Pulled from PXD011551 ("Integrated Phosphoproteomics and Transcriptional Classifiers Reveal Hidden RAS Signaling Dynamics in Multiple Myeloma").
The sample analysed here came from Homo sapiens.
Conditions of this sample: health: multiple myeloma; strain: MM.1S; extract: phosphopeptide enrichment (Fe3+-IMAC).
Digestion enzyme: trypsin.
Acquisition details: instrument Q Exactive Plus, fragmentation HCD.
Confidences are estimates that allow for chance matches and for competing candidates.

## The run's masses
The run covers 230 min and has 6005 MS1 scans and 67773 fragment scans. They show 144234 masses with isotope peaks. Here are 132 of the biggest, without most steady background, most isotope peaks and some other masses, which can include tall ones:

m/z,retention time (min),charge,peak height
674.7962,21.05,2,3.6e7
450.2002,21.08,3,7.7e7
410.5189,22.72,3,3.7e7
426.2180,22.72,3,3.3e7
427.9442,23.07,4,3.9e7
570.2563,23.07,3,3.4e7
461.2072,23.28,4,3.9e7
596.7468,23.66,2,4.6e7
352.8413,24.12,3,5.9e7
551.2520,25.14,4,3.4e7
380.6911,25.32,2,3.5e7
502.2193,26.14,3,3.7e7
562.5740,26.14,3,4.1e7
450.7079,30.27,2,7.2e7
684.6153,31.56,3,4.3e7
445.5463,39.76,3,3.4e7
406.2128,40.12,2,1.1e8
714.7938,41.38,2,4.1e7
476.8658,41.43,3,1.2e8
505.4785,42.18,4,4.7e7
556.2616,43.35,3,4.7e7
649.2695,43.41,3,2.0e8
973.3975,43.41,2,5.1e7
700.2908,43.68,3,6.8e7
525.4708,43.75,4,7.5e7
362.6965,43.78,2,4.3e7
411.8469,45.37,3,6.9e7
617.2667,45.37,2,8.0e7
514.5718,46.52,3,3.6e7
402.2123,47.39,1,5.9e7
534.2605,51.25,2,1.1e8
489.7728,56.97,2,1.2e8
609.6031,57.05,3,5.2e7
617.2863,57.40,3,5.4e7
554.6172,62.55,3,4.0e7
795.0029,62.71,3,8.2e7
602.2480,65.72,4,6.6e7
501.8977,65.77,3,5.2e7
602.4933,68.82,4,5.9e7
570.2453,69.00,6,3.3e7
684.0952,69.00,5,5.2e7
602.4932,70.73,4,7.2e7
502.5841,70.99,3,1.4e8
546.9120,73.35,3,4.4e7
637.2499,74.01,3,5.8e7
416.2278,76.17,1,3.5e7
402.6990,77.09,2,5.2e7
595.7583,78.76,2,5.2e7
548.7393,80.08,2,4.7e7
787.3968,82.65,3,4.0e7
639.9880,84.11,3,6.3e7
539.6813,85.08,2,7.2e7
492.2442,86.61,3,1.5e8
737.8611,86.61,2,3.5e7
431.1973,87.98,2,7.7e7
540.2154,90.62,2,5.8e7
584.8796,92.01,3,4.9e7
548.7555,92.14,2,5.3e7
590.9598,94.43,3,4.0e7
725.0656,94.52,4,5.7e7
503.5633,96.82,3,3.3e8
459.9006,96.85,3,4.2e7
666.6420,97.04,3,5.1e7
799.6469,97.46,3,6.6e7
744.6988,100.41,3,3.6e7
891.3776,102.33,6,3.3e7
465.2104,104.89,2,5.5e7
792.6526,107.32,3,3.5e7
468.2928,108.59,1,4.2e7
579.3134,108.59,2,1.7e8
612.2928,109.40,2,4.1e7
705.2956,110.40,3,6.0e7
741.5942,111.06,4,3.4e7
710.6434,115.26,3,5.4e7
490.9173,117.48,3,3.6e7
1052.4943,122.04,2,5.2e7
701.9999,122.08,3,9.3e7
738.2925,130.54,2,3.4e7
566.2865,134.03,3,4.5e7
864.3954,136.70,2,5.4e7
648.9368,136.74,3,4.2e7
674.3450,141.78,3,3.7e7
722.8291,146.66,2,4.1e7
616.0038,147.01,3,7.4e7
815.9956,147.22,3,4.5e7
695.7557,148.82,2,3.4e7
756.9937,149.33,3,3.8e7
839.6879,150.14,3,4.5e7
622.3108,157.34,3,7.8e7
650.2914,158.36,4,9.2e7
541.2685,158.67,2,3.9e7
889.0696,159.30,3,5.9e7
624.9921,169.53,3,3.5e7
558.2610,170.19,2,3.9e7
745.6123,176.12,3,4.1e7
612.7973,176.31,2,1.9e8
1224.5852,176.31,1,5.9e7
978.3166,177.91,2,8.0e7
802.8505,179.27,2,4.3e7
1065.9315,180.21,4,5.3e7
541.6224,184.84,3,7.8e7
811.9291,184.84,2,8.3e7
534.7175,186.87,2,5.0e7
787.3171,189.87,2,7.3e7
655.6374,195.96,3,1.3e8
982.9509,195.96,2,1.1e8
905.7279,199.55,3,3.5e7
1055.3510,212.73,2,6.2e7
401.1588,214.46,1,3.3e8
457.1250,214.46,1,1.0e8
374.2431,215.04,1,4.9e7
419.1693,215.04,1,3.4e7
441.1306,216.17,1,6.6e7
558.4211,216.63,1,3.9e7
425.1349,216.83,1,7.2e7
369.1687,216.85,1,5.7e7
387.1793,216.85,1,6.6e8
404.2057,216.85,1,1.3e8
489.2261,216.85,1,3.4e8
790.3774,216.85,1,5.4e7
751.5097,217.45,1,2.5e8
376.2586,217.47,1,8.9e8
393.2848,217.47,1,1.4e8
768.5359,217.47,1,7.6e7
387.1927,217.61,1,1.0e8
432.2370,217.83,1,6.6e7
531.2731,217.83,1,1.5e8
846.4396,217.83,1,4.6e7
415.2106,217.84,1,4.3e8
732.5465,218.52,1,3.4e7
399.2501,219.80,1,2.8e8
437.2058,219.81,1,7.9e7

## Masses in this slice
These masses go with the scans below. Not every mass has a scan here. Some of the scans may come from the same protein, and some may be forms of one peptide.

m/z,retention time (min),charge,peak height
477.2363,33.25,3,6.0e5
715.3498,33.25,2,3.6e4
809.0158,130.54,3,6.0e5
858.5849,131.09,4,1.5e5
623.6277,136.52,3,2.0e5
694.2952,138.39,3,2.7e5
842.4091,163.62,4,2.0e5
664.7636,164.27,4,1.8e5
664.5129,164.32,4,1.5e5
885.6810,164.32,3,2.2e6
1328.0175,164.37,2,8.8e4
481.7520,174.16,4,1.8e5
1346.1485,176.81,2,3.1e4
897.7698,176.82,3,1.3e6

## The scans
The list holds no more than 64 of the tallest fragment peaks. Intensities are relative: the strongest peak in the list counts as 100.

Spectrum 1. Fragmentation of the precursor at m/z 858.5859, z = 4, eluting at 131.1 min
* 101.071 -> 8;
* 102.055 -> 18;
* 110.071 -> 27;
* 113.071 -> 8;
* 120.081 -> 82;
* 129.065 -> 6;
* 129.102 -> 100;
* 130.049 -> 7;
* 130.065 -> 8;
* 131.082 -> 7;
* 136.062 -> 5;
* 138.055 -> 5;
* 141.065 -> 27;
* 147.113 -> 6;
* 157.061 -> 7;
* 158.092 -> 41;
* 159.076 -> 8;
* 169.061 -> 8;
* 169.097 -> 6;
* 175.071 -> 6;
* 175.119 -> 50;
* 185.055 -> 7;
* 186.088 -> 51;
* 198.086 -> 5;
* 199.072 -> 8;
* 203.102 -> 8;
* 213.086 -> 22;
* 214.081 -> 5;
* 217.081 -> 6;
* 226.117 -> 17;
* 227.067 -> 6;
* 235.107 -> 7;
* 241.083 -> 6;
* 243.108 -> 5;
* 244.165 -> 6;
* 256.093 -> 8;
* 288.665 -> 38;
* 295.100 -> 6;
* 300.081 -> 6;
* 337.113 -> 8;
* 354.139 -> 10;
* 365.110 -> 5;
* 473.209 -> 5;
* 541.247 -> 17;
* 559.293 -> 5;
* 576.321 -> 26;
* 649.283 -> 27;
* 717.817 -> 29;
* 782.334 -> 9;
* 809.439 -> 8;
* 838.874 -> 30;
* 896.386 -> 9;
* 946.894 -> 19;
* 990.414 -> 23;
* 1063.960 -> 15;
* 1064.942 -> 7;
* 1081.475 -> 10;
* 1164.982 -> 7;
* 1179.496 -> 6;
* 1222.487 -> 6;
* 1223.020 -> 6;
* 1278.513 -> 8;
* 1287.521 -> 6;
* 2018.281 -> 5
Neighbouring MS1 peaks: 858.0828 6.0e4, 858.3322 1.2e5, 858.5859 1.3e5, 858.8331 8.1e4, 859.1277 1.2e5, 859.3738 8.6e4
Peptide: NAGSS(ph)SDGTEDSDFSTDLEHTDSSESDGTSRR via the M+2 peak
Conf.: doubtful, 25%
Next best: NAGSSS(ph)DGTEDSDFSTDLEHTDSSESDGTSRR via the M+2 peak (doubtful, 25%); NAGS(ph)SSDGTEDSDFSTDLEHTDSSESDGTSRR via the M+2 peak (doubtful, 25%); NAGSSSDGT(ph)EDSDFSTDLEHTDSSESDGTSRR via the M+2 peak (doubtful, 10%)
Localization is not certain.
From: Histone acetyltransferase KAT7 (KAT7, O95251)
Marked peaks (top candidate): 120.081 (Imm-F), 186.088 (b2), 175.119 (y1), 158.092 (a2), 288.665 (y5 2+), 838.874 (y15 2+), 717.817 (y13 2+), 110.071 (Imm-H), 141.065 (int GT-H2O), 649.283 (y12 2+), 576.321 (y5), 990.414 (y18 2+), 102.055 (Imm-E), 541.247 (y10 2+), 1063.960 (y19 2+), 354.139 (int HTD), 1081.475 (y10), 896.386 (y16 2+), 782.334 (y14 2+), 169.061 (b2-NH3), 101.071 (int AG-CO), 159.076 (int GT), 199.072 (int TD-H2O), 1278.513 (y23-NH3 2+), 157.061 (int SS-H2O), 131.082 (int GT-CO), 235.107 (int FS), 1164.982 (y21 2+), 175.071 (int SS), 129.065 (int AG), 1179.496 (y11-NH3), 217.081 (int TD), 559.293 (y5-NH3), 243.108 (b3)

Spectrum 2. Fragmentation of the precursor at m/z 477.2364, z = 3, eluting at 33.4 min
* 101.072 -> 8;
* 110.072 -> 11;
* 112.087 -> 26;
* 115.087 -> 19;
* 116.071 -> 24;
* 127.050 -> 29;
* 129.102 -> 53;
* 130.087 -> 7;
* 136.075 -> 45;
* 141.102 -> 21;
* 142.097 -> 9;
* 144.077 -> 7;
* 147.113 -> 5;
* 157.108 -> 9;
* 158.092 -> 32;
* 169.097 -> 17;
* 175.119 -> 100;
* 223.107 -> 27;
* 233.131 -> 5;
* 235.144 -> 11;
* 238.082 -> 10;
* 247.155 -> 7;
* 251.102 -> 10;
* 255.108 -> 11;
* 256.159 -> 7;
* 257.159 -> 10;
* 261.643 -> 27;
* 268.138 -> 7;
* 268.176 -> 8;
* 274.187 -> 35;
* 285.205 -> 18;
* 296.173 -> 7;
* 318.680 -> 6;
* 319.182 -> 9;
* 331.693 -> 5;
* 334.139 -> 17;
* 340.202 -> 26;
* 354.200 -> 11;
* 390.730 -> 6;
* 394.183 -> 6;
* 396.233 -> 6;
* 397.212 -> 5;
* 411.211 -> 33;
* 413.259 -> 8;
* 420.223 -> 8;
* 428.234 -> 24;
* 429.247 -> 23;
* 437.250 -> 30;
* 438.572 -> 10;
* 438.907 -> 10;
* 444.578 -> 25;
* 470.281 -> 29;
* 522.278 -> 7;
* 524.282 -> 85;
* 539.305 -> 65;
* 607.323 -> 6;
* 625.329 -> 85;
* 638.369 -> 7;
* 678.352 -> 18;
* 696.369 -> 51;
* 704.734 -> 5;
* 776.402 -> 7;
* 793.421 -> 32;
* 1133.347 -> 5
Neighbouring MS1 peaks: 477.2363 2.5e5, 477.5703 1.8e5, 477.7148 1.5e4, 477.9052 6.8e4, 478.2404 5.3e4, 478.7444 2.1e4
Peptide: S(ph)GQRKPATSYVR
Conf.: confident, 99%
From: Large ribosomal subunit protein eL28 (RPL28, P46779)
Marked peaks: 175.119 (y1), 625.329 (y5), 524.282 (y4), 539.305 (y9 2+), 696.369 (y6), 136.075 (Imm-Y), 274.187 (y2), 411.211 (b4-H3PO4), 158.092 (y1-NH3), 793.421 (y7), 437.250 (y3), 470.281 (int GQRK), 127.050 (b2-H3PO4), 223.107 (int SY-CO), 112.087 (Imm-R-NH3), 444.578 (parent-H3PO4 3+), 141.102 (int PA-CO), 678.352 (y6-H2O), 285.205 (int RK), 169.097 (int PA), 255.108 (b3-H3PO4), 354.200 (b7-H3PO4 2+), 257.159 (y2-NH3), 251.102 (int SY), 157.108 (y1-H2O), 420.223 (y3-NH3), 101.072 (Imm-Q), 413.259 (int QRK), 776.402 (y7-NH3), 394.183 (b7-H2O 2+), 607.323 (y5-H2O), 318.680 (b6-H3PO4 2+), 397.212 (y7 2+)

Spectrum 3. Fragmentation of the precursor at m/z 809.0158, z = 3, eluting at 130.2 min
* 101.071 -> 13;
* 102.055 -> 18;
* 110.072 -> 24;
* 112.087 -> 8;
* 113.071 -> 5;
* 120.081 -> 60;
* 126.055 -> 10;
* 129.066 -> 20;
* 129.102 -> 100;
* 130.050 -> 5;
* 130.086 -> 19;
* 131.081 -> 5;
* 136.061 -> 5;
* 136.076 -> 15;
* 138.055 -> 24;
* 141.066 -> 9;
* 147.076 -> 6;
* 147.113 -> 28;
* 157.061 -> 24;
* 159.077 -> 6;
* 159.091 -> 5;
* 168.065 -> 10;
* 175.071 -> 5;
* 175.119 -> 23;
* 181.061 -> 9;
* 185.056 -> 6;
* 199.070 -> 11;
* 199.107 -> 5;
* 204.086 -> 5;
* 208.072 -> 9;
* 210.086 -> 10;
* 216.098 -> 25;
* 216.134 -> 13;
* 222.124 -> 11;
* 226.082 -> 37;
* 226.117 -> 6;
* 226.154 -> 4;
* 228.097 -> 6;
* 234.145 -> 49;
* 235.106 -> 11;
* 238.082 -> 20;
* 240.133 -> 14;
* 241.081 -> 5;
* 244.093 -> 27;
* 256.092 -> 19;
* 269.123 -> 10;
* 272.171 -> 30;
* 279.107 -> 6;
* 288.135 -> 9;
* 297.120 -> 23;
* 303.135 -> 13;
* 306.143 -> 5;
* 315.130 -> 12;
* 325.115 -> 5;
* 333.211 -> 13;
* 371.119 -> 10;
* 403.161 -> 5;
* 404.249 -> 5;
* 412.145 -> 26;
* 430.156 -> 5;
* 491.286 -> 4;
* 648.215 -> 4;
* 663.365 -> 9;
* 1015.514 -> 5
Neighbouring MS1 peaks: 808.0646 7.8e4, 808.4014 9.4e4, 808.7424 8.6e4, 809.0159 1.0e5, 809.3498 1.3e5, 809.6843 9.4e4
Peptide: SSSADFGTFNTS(ph)QSHQTASAVSK
Conf.: tentative, 40%
Next best: SSSADFGTFNT(ph)SQSHQTASAVSK (doubtful, 15%); SSS(ph)ADFGTFNTSQSHQTASAVSK (doubtful, 10%); S(ph)SSADFGTFNTSQSHQTASAVSK (doubtful, 5%)
Localization is not certain.
From: Arf-GAP domain and FG repeat-containing protein 1 (AGFG1, P52594), if the peptide is right
Marked peaks (top candidate): 129.102 (y1-H2O), 120.081 (Imm-F), 234.145 (y2), 147.113 (y1), 244.093 (b3-H2O), 110.072 (Imm-H), 157.061 (b2-H2O), 130.086 (y1-NH3), 216.134 (y2-H2O), 101.071 (Imm-Q), 333.211 (y3), 315.130 (b4-H2O), 663.365 (y7), 288.135 (int FGT-H2O), 147.076 (a2), 1015.514 (y10), 175.071 (b2), 430.156 (b5-H2O), 404.249 (y4), 306.143 (int FGT), 491.286 (y5)

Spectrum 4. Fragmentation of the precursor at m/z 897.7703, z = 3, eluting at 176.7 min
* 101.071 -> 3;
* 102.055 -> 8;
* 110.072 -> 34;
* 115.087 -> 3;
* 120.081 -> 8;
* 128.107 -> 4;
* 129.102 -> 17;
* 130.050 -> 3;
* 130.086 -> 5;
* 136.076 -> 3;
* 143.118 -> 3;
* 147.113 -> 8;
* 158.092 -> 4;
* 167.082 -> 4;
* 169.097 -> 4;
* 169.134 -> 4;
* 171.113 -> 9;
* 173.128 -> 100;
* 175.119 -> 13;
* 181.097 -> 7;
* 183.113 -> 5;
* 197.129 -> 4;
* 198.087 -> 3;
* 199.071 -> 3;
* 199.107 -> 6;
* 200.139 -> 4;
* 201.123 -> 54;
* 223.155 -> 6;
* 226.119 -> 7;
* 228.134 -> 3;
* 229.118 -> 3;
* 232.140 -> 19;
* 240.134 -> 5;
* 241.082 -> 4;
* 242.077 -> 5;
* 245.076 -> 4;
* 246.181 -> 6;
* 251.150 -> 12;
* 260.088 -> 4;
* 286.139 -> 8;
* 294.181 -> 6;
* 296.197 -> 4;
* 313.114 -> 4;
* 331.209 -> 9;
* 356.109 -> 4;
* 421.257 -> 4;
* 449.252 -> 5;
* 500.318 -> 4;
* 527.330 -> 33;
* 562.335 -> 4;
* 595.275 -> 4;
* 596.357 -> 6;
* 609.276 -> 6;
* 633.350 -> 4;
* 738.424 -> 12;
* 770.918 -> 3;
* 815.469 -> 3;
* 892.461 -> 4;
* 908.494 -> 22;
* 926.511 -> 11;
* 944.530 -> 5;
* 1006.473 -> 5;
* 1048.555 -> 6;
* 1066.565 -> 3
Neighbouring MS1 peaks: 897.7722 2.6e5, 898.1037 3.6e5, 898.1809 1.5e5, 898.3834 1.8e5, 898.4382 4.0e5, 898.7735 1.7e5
Peptide: S(ph)LLGDSAPTLHLNKGTPSQS(ph)PVVGR
Conf.: doubtful, 35%
Next best: SLLGDS(ph)APTLHLNKGTPSQS(ph)PVVGR (doubtful, 25%); SLLGDSAPTLHLNKGT(ph)PSQS(ph)PVVGR (doubtful, 15%); SLLGDSAPT(ph)LHLNKGTPSQS(ph)PVVGR (doubtful, 10%)
Localization is not certain.
From: Arf-GAP domain and FG repeat-containing protein 1 (AGFG1, P52594)
Marked peaks (top candidate): 110.072 (Imm-H), 527.330 (y5), 908.494 (y9-H3PO4), 232.140 (y2), 175.119 (y1), 331.209 (y3), 286.139 (int LGD), 596.357 (y6-H3PO4), 242.077 (int GDS-H2O), 449.252 (int PTLH), 183.113 (b2-H3PO4), 1006.473 (y9), 562.335 (int PTLHL), 296.197 (b3-H3PO4), 260.088 (int GDS), 158.092 (y1-NH3), 1066.565 (y11-H3PO4), 101.071 (Imm-Q)

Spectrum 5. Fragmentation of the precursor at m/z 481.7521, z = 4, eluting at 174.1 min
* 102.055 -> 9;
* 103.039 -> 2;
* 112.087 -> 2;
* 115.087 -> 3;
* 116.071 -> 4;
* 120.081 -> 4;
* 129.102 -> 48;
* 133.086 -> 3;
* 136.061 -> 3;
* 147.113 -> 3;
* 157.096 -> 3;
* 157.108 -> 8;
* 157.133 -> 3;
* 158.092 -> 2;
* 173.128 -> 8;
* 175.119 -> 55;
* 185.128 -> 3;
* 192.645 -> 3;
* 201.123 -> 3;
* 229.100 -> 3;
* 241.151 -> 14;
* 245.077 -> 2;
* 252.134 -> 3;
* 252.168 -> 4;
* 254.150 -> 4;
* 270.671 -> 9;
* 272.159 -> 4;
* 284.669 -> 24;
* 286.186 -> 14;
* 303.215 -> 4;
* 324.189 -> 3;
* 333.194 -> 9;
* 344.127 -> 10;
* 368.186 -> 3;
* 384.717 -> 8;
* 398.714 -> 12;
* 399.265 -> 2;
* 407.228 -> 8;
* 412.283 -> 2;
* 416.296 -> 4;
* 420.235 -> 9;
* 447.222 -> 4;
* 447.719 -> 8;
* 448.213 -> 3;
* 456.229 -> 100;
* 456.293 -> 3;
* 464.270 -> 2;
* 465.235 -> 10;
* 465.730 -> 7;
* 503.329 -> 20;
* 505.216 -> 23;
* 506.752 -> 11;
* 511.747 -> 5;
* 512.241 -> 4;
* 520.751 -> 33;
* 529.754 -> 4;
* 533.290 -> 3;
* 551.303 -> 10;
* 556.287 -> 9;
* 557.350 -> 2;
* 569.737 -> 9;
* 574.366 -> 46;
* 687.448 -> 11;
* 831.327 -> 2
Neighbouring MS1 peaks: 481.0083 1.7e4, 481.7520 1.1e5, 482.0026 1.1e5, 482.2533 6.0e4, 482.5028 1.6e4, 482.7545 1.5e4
Peptide: unassigned

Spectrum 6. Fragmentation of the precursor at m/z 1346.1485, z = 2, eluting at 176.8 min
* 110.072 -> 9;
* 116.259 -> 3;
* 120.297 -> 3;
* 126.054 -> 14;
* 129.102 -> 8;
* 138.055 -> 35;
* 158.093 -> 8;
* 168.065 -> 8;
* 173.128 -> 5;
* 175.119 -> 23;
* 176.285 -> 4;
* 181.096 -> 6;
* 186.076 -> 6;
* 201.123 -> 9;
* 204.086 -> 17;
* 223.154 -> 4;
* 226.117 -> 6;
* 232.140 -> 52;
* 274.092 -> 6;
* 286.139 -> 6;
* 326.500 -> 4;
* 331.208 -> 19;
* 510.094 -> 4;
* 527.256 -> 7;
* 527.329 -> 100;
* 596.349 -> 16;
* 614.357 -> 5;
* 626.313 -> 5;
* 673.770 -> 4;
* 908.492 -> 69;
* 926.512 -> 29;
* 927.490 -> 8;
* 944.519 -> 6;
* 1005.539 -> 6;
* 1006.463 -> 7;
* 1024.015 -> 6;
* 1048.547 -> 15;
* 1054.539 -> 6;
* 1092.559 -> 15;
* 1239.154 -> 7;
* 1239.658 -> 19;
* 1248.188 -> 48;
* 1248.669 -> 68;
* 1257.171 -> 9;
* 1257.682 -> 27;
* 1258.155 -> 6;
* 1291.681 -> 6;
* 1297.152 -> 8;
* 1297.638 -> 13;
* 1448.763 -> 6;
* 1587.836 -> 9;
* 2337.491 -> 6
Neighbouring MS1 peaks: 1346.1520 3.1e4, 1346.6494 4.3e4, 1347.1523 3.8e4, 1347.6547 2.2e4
Peptide: SLLGDSAPTLHLNKGT(ph)PSQS(ph)PVVGR
Conf.: tentative, 60%
Next best: SLLGDSAPTLHLNKGT(ph)PS(ph)QSPVVGR (doubtful, 25%)
Localization is not certain.
From: Arf-GAP domain and FG repeat-containing protein 1 (AGFG1, P52594)
Marked peaks (top candidate): 527.329 (y5), 908.492 (y9-H3PO4), 232.140 (y2), 175.119 (y1), 331.208 (y3), 596.349 (y6-H3PO4), 1092.559 (b11), 1587.836 (b16-H3PO4), 201.123 (b2), 110.072 (Imm-H), 1297.152 (parent-H3PO4 2+), 158.093 (y1-NH3), 1006.463 (y9), 1054.539 (y20-H3PO4 2+), 286.139 (int LGD), 173.128 (a2), 626.313 (b7-H2O)

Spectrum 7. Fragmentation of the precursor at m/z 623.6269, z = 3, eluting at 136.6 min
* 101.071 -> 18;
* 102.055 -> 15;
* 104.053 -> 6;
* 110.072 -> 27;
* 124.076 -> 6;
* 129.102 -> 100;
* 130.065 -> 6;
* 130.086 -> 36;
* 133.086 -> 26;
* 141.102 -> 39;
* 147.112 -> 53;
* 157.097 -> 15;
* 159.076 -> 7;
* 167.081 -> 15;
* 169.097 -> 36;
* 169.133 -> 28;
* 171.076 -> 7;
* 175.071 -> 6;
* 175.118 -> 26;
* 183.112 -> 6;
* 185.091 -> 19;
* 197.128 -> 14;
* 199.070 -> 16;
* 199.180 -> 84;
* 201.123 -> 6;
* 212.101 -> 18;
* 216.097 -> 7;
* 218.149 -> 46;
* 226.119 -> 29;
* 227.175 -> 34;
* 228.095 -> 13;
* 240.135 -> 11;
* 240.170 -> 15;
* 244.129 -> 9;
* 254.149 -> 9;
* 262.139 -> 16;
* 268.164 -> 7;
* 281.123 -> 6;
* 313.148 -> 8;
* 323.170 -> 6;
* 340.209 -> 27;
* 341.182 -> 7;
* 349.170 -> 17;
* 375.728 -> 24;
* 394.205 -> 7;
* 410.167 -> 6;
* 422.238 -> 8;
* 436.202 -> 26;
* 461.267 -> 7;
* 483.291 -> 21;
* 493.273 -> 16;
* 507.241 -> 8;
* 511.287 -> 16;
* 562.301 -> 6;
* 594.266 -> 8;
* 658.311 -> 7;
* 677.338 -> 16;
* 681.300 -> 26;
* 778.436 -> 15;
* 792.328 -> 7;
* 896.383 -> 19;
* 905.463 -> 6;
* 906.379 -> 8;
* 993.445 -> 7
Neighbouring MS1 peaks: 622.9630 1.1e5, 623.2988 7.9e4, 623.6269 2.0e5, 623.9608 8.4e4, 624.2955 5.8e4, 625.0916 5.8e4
Peptide: APVGSVVS(ph)VPSQSSASSDK
Conf.: fairly confident, 95%
From: Arf-GAP domain and FG repeat-containing protein 1 (AGFG1, P52594)
Marked peaks: 129.102 (y1-H2O), 147.112 (y1), 141.102 (a2), 130.086 (y1-NH3), 169.097 (b2), 681.300 (y7), 436.202 (y4), 483.291 (a6), 896.383 (y9), 101.071 (Imm-Q), 349.170 (y3), 511.287 (b6), 493.273 (b6-H2O), 262.139 (y2), 240.170 (a3), 778.436 (b9-H3PO4), 244.129 (y2-H2O), 254.149 (int PVG), 594.266 (y6), 507.241 (y5), 313.148 (int PSQ), 394.205 (b5-H2O), 268.164 (b3), 341.182 (int PVGS), 792.328 (y8-NH3), 993.445 (y10)

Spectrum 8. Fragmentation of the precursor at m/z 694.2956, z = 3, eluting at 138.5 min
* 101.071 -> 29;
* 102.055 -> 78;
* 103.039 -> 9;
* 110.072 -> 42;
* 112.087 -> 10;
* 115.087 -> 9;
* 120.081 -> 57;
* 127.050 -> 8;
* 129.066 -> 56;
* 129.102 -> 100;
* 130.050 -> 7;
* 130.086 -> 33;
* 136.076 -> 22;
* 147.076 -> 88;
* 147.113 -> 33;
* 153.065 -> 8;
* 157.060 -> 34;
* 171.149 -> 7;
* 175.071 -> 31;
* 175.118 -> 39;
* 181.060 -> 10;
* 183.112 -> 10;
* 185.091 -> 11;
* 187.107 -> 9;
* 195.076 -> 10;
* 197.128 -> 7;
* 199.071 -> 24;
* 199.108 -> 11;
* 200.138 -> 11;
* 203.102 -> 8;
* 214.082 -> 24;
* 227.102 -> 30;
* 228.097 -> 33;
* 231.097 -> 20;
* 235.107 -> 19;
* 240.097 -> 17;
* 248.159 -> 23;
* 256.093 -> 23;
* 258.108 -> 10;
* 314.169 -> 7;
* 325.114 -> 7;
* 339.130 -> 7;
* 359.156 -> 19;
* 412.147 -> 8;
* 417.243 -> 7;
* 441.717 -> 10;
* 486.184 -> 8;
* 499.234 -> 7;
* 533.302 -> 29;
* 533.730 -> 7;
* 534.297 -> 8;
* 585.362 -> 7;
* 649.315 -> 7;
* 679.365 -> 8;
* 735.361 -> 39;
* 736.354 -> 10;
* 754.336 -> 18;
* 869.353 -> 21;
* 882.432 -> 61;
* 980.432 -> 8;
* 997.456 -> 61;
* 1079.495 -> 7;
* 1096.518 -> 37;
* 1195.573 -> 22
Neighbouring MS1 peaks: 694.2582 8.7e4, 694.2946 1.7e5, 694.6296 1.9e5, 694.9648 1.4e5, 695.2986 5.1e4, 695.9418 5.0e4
Peptide: SSGS(ph)ETEQVVDFSDRETK
Conf.: doubtful, 35%
Next best: SSGSET(ph)EQVVDFSDRETK (doubtful, 35%); SS(ph)GSETEQVVDFSDRETK (doubtful, 15%); S(ph)SGSETEQVVDFSDRETK (doubtful, 10%)
Localization is not certain.
From: Histone acetyltransferase KAT7 (KAT7, O95251)
Marked peaks (top candidate): 129.102 (y1-H2O), 147.076 (a2), 102.055 (Imm-E), 997.456 (y8), 882.432 (y7), 120.081 (Imm-F), 735.361 (y6), 1096.518 (y9), 157.060 (b2-H2O), 147.113 (y1), 130.086 (y1-NH3), 175.071 (b2), 101.071 (Imm-Q), 533.302 (y4), 214.082 (b3-H2O), 248.159 (y2), 231.097 (int ET), 235.107 (int FS), 359.156 (int TEQ), 240.097 (int EQ-H2O), 258.108 (int EQ), 441.717 (y7 2+), 112.087 (Imm-R-NH3), 203.102 (int ET-CO), 980.432 (y8-NH3), 314.169 (int VVD), 499.234 (y8 2+), 1079.495 (y9-NH3)

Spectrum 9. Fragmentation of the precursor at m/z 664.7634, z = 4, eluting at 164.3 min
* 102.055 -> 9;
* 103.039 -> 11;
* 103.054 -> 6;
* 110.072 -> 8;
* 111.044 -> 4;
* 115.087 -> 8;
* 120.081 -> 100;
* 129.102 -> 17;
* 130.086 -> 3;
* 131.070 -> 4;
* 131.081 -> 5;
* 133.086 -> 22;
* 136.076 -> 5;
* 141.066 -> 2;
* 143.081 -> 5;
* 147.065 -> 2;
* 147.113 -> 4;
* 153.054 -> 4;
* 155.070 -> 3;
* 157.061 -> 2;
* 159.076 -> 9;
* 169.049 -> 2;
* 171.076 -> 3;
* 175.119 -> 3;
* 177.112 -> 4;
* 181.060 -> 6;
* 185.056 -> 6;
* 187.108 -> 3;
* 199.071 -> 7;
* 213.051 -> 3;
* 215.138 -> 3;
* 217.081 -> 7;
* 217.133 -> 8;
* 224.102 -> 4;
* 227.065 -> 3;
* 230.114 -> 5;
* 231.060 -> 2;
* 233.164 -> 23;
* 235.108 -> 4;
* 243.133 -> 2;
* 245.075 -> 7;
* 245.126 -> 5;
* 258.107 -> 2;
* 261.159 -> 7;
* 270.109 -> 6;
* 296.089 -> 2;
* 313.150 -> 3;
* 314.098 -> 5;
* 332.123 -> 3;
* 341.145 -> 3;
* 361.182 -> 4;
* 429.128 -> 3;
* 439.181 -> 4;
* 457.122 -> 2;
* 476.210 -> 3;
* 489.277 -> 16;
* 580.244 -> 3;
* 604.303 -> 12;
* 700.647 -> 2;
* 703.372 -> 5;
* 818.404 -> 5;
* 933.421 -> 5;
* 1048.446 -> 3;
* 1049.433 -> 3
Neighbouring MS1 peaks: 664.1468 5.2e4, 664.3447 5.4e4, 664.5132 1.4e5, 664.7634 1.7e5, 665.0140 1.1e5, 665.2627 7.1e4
Peptide: FLESAAADFS(ph)DEDEDDDVDGREK via the M+1 peak
Conf.: tentative, 55%
Next best: FLES(ph)AAADFSDEDEDDDVDGREK via the M+1 peak (doubtful, 35%)
Localization is not certain.
From: Striatin (STRN, O43815)
Marked peaks (top candidate): 120.081 (Imm-F), 233.164 (a2), 129.102 (y1-H2O), 489.277 (y4), 604.303 (y5), 159.076 (int SA), 102.055 (Imm-E), 115.087 (int AA-CO), 261.159 (b2), 199.071 (int ES-H2O), 245.075 (int DE), 217.081 (int ES), 703.372 (y6), 143.081 (int AA), 818.404 (y7), 131.081 (int SA-CO), 230.114 (int SAA), 933.421 (y8), 147.113 (y1), 130.086 (y1-NH3), 227.065 (int DE-H2O), 1048.446 (y9), 215.138 (int LE-CO), 580.244 (y10-H2O 2+), 243.133 (int LE), 258.107 (int AAD), 231.060 (int DD), 141.066 (int SA-H2O)

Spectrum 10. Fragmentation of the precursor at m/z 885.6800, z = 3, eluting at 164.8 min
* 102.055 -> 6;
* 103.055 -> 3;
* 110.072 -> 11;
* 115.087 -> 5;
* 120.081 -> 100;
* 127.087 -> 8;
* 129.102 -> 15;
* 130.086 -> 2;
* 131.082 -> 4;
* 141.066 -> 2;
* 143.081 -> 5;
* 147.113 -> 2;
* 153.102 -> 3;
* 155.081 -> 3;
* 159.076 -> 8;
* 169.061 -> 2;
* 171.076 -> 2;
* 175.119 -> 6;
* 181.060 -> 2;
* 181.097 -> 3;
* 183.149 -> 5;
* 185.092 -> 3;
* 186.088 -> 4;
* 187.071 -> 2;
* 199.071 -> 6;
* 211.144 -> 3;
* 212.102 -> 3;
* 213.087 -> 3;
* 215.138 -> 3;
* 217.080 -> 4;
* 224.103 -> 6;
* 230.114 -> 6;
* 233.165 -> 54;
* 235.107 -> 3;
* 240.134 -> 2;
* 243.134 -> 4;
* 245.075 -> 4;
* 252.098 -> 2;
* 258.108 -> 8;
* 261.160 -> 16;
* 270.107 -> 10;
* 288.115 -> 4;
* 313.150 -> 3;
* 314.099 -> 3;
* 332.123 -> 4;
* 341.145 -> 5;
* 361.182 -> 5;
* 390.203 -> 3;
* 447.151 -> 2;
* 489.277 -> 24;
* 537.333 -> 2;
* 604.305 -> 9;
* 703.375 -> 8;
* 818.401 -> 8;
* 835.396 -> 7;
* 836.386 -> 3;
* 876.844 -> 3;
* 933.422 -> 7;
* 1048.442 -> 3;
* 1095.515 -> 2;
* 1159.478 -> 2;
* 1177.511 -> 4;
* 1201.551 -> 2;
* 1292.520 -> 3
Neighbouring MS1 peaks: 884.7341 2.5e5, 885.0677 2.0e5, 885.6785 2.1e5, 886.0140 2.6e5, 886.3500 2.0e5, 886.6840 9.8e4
Peptide: FLESAAADFS(ph)DEDEDDDVDGREK
Conf.: fairly confident, 90%
Next best: FLES(ph)AAADFSDEDEDDDVDGREK (doubtful, 5%)
Localization is not certain.
From: Striatin (STRN, O43815)
Marked peaks (top candidate): 120.081 (Imm-F), 233.165 (a2), 489.277 (y4), 261.160 (b2), 129.102 (y1-H2O), 604.305 (y5), 159.076 (int SA), 258.108 (int AAD), 818.401 (y7), 703.375 (y6), 933.422 (y8), 102.055 (Imm-E), 199.071 (int ES-H2O), 230.114 (int SAA), 115.087 (int AA-CO), 143.081 (int AA), 245.075 (int DE), 217.080 (int ES), 131.082 (int SA-CO), 243.134 (int LE), 215.138 (int LE-CO), 1292.520 (y11), 876.844 (y15-H3PO4 2+), 212.102 (int SAA-H2O), 390.203 (b3), 147.113 (y1), 187.071 (int AD), 1159.478 (y10-H2O), 130.086 (y1-NH3), 141.066 (int SA-H2O)

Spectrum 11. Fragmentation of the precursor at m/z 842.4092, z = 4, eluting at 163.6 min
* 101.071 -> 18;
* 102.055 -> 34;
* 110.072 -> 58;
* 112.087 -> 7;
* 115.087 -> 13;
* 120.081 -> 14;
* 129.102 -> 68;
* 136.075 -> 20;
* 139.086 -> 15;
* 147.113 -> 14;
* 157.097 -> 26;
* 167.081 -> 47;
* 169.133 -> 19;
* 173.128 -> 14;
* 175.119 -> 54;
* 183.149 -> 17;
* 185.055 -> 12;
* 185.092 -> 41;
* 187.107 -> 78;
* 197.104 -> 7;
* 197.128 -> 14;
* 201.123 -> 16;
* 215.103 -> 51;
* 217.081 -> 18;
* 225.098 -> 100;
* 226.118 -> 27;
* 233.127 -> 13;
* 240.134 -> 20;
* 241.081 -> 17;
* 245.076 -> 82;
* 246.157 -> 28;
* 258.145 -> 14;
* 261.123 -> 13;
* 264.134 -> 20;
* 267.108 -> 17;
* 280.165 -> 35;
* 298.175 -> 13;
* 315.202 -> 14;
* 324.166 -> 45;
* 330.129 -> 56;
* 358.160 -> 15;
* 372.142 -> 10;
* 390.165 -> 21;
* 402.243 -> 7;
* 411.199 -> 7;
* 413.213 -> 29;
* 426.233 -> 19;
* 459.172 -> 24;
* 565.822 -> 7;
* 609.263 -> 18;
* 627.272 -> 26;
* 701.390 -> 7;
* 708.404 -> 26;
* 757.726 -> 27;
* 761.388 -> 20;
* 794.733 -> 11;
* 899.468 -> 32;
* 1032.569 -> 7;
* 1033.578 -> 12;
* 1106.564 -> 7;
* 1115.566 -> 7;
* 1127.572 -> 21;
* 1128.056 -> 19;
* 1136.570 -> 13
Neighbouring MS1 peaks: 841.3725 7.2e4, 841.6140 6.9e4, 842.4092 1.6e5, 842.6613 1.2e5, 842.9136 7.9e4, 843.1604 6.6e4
Peptide: DVDELPSLQPSVGS(ph)PSRPSSSRLPEHEINR via the M+1 peak
Conf.: doubtful, 25%
Next best: DVDELPS(ph)LQPSVGSPSRPSSSRLPEHEINR via the M+1 peak (doubtful, 15%); DVDELPSLQPS(ph)VGSPSRPSSSRLPEHEINR via the M+1 peak (doubtful, 10%)
Localization is not certain.
From: Striatin (STRN, O43815), if the peptide is right
Marked peaks (top candidate): 187.107 (a2), 110.072 (Imm-H), 330.129 (b3), 175.119 (y1), 215.103 (b2), 280.165 (int LPS-H2O), 102.055 (Imm-E), 459.172 (b4), 761.388 (y13 2+), 426.233 (int PSLQ), 101.071 (Imm-Q), 358.160 (int DEL), 298.175 (int LPS), 402.243 (y3), 112.087 (Imm-R-NH3)

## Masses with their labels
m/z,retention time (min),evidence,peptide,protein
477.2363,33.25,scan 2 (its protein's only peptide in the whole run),S(ph)GQRKPATSYVR,RPL28 (rests on one peptide)
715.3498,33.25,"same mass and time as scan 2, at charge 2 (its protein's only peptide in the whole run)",S(ph)GQRKPATSYVR,RPL28 (rests on one peptide)
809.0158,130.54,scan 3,SSSADFGTFNTS(ph)QSHQTASAVSK (only a guess),"AGFG1, if the peptide is right"
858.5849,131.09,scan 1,NAGSS(ph)SDGTEDSDFSTDLEHTDSSESDGTSRR via the M+2 peak (site uncertain),KAT7
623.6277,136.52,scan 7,APVGSVVS(ph)VPSQSSASSDK,AGFG1
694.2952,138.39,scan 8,SSGS(ph)ETEQVVDFSDRETK (site uncertain),KAT7
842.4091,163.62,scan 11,DVDELPSLQPSVGS(ph)PSRPSSSRLPEHEINR via the M+1 peak (only a guess),"STRN, if the peptide is right"
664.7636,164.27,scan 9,FLESAAADFS(ph)DEDEDDDVDGREK via the M+1 peak (site uncertain),STRN
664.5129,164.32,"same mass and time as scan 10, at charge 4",FLESAAADFS(ph)DEDEDDDVDGREK (site uncertain),STRN
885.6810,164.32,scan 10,FLESAAADFS(ph)DEDEDDDVDGREK (site uncertain),STRN
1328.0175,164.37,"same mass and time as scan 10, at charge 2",FLESAAADFS(ph)DEDEDDDVDGREK (site uncertain),STRN
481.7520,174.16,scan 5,unlabelled,-
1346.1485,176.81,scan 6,SLLGDSAPTLHLNKGT(ph)PSQS(ph)PVVGR (site uncertain),AGFG1
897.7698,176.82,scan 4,S(ph)LLGDSAPTLHLNKGTPSQS(ph)PVVGR (site uncertain),AGFG1

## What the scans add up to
- Scans 1 and 8: 2 peptides of Histone acetyltransferase KAT7 (KAT7, O95251). These scans cover residues 7-38 and 99-116 of its 611 residues.
- Scans 4, 6 and 7: 2 peptides of Arf-GAP domain and FG repeat-containing protein 1 (AGFG1, P52594). These scans cover residues 162-186 and 355-373 of its 562 residues. Scan 3 may belong here too.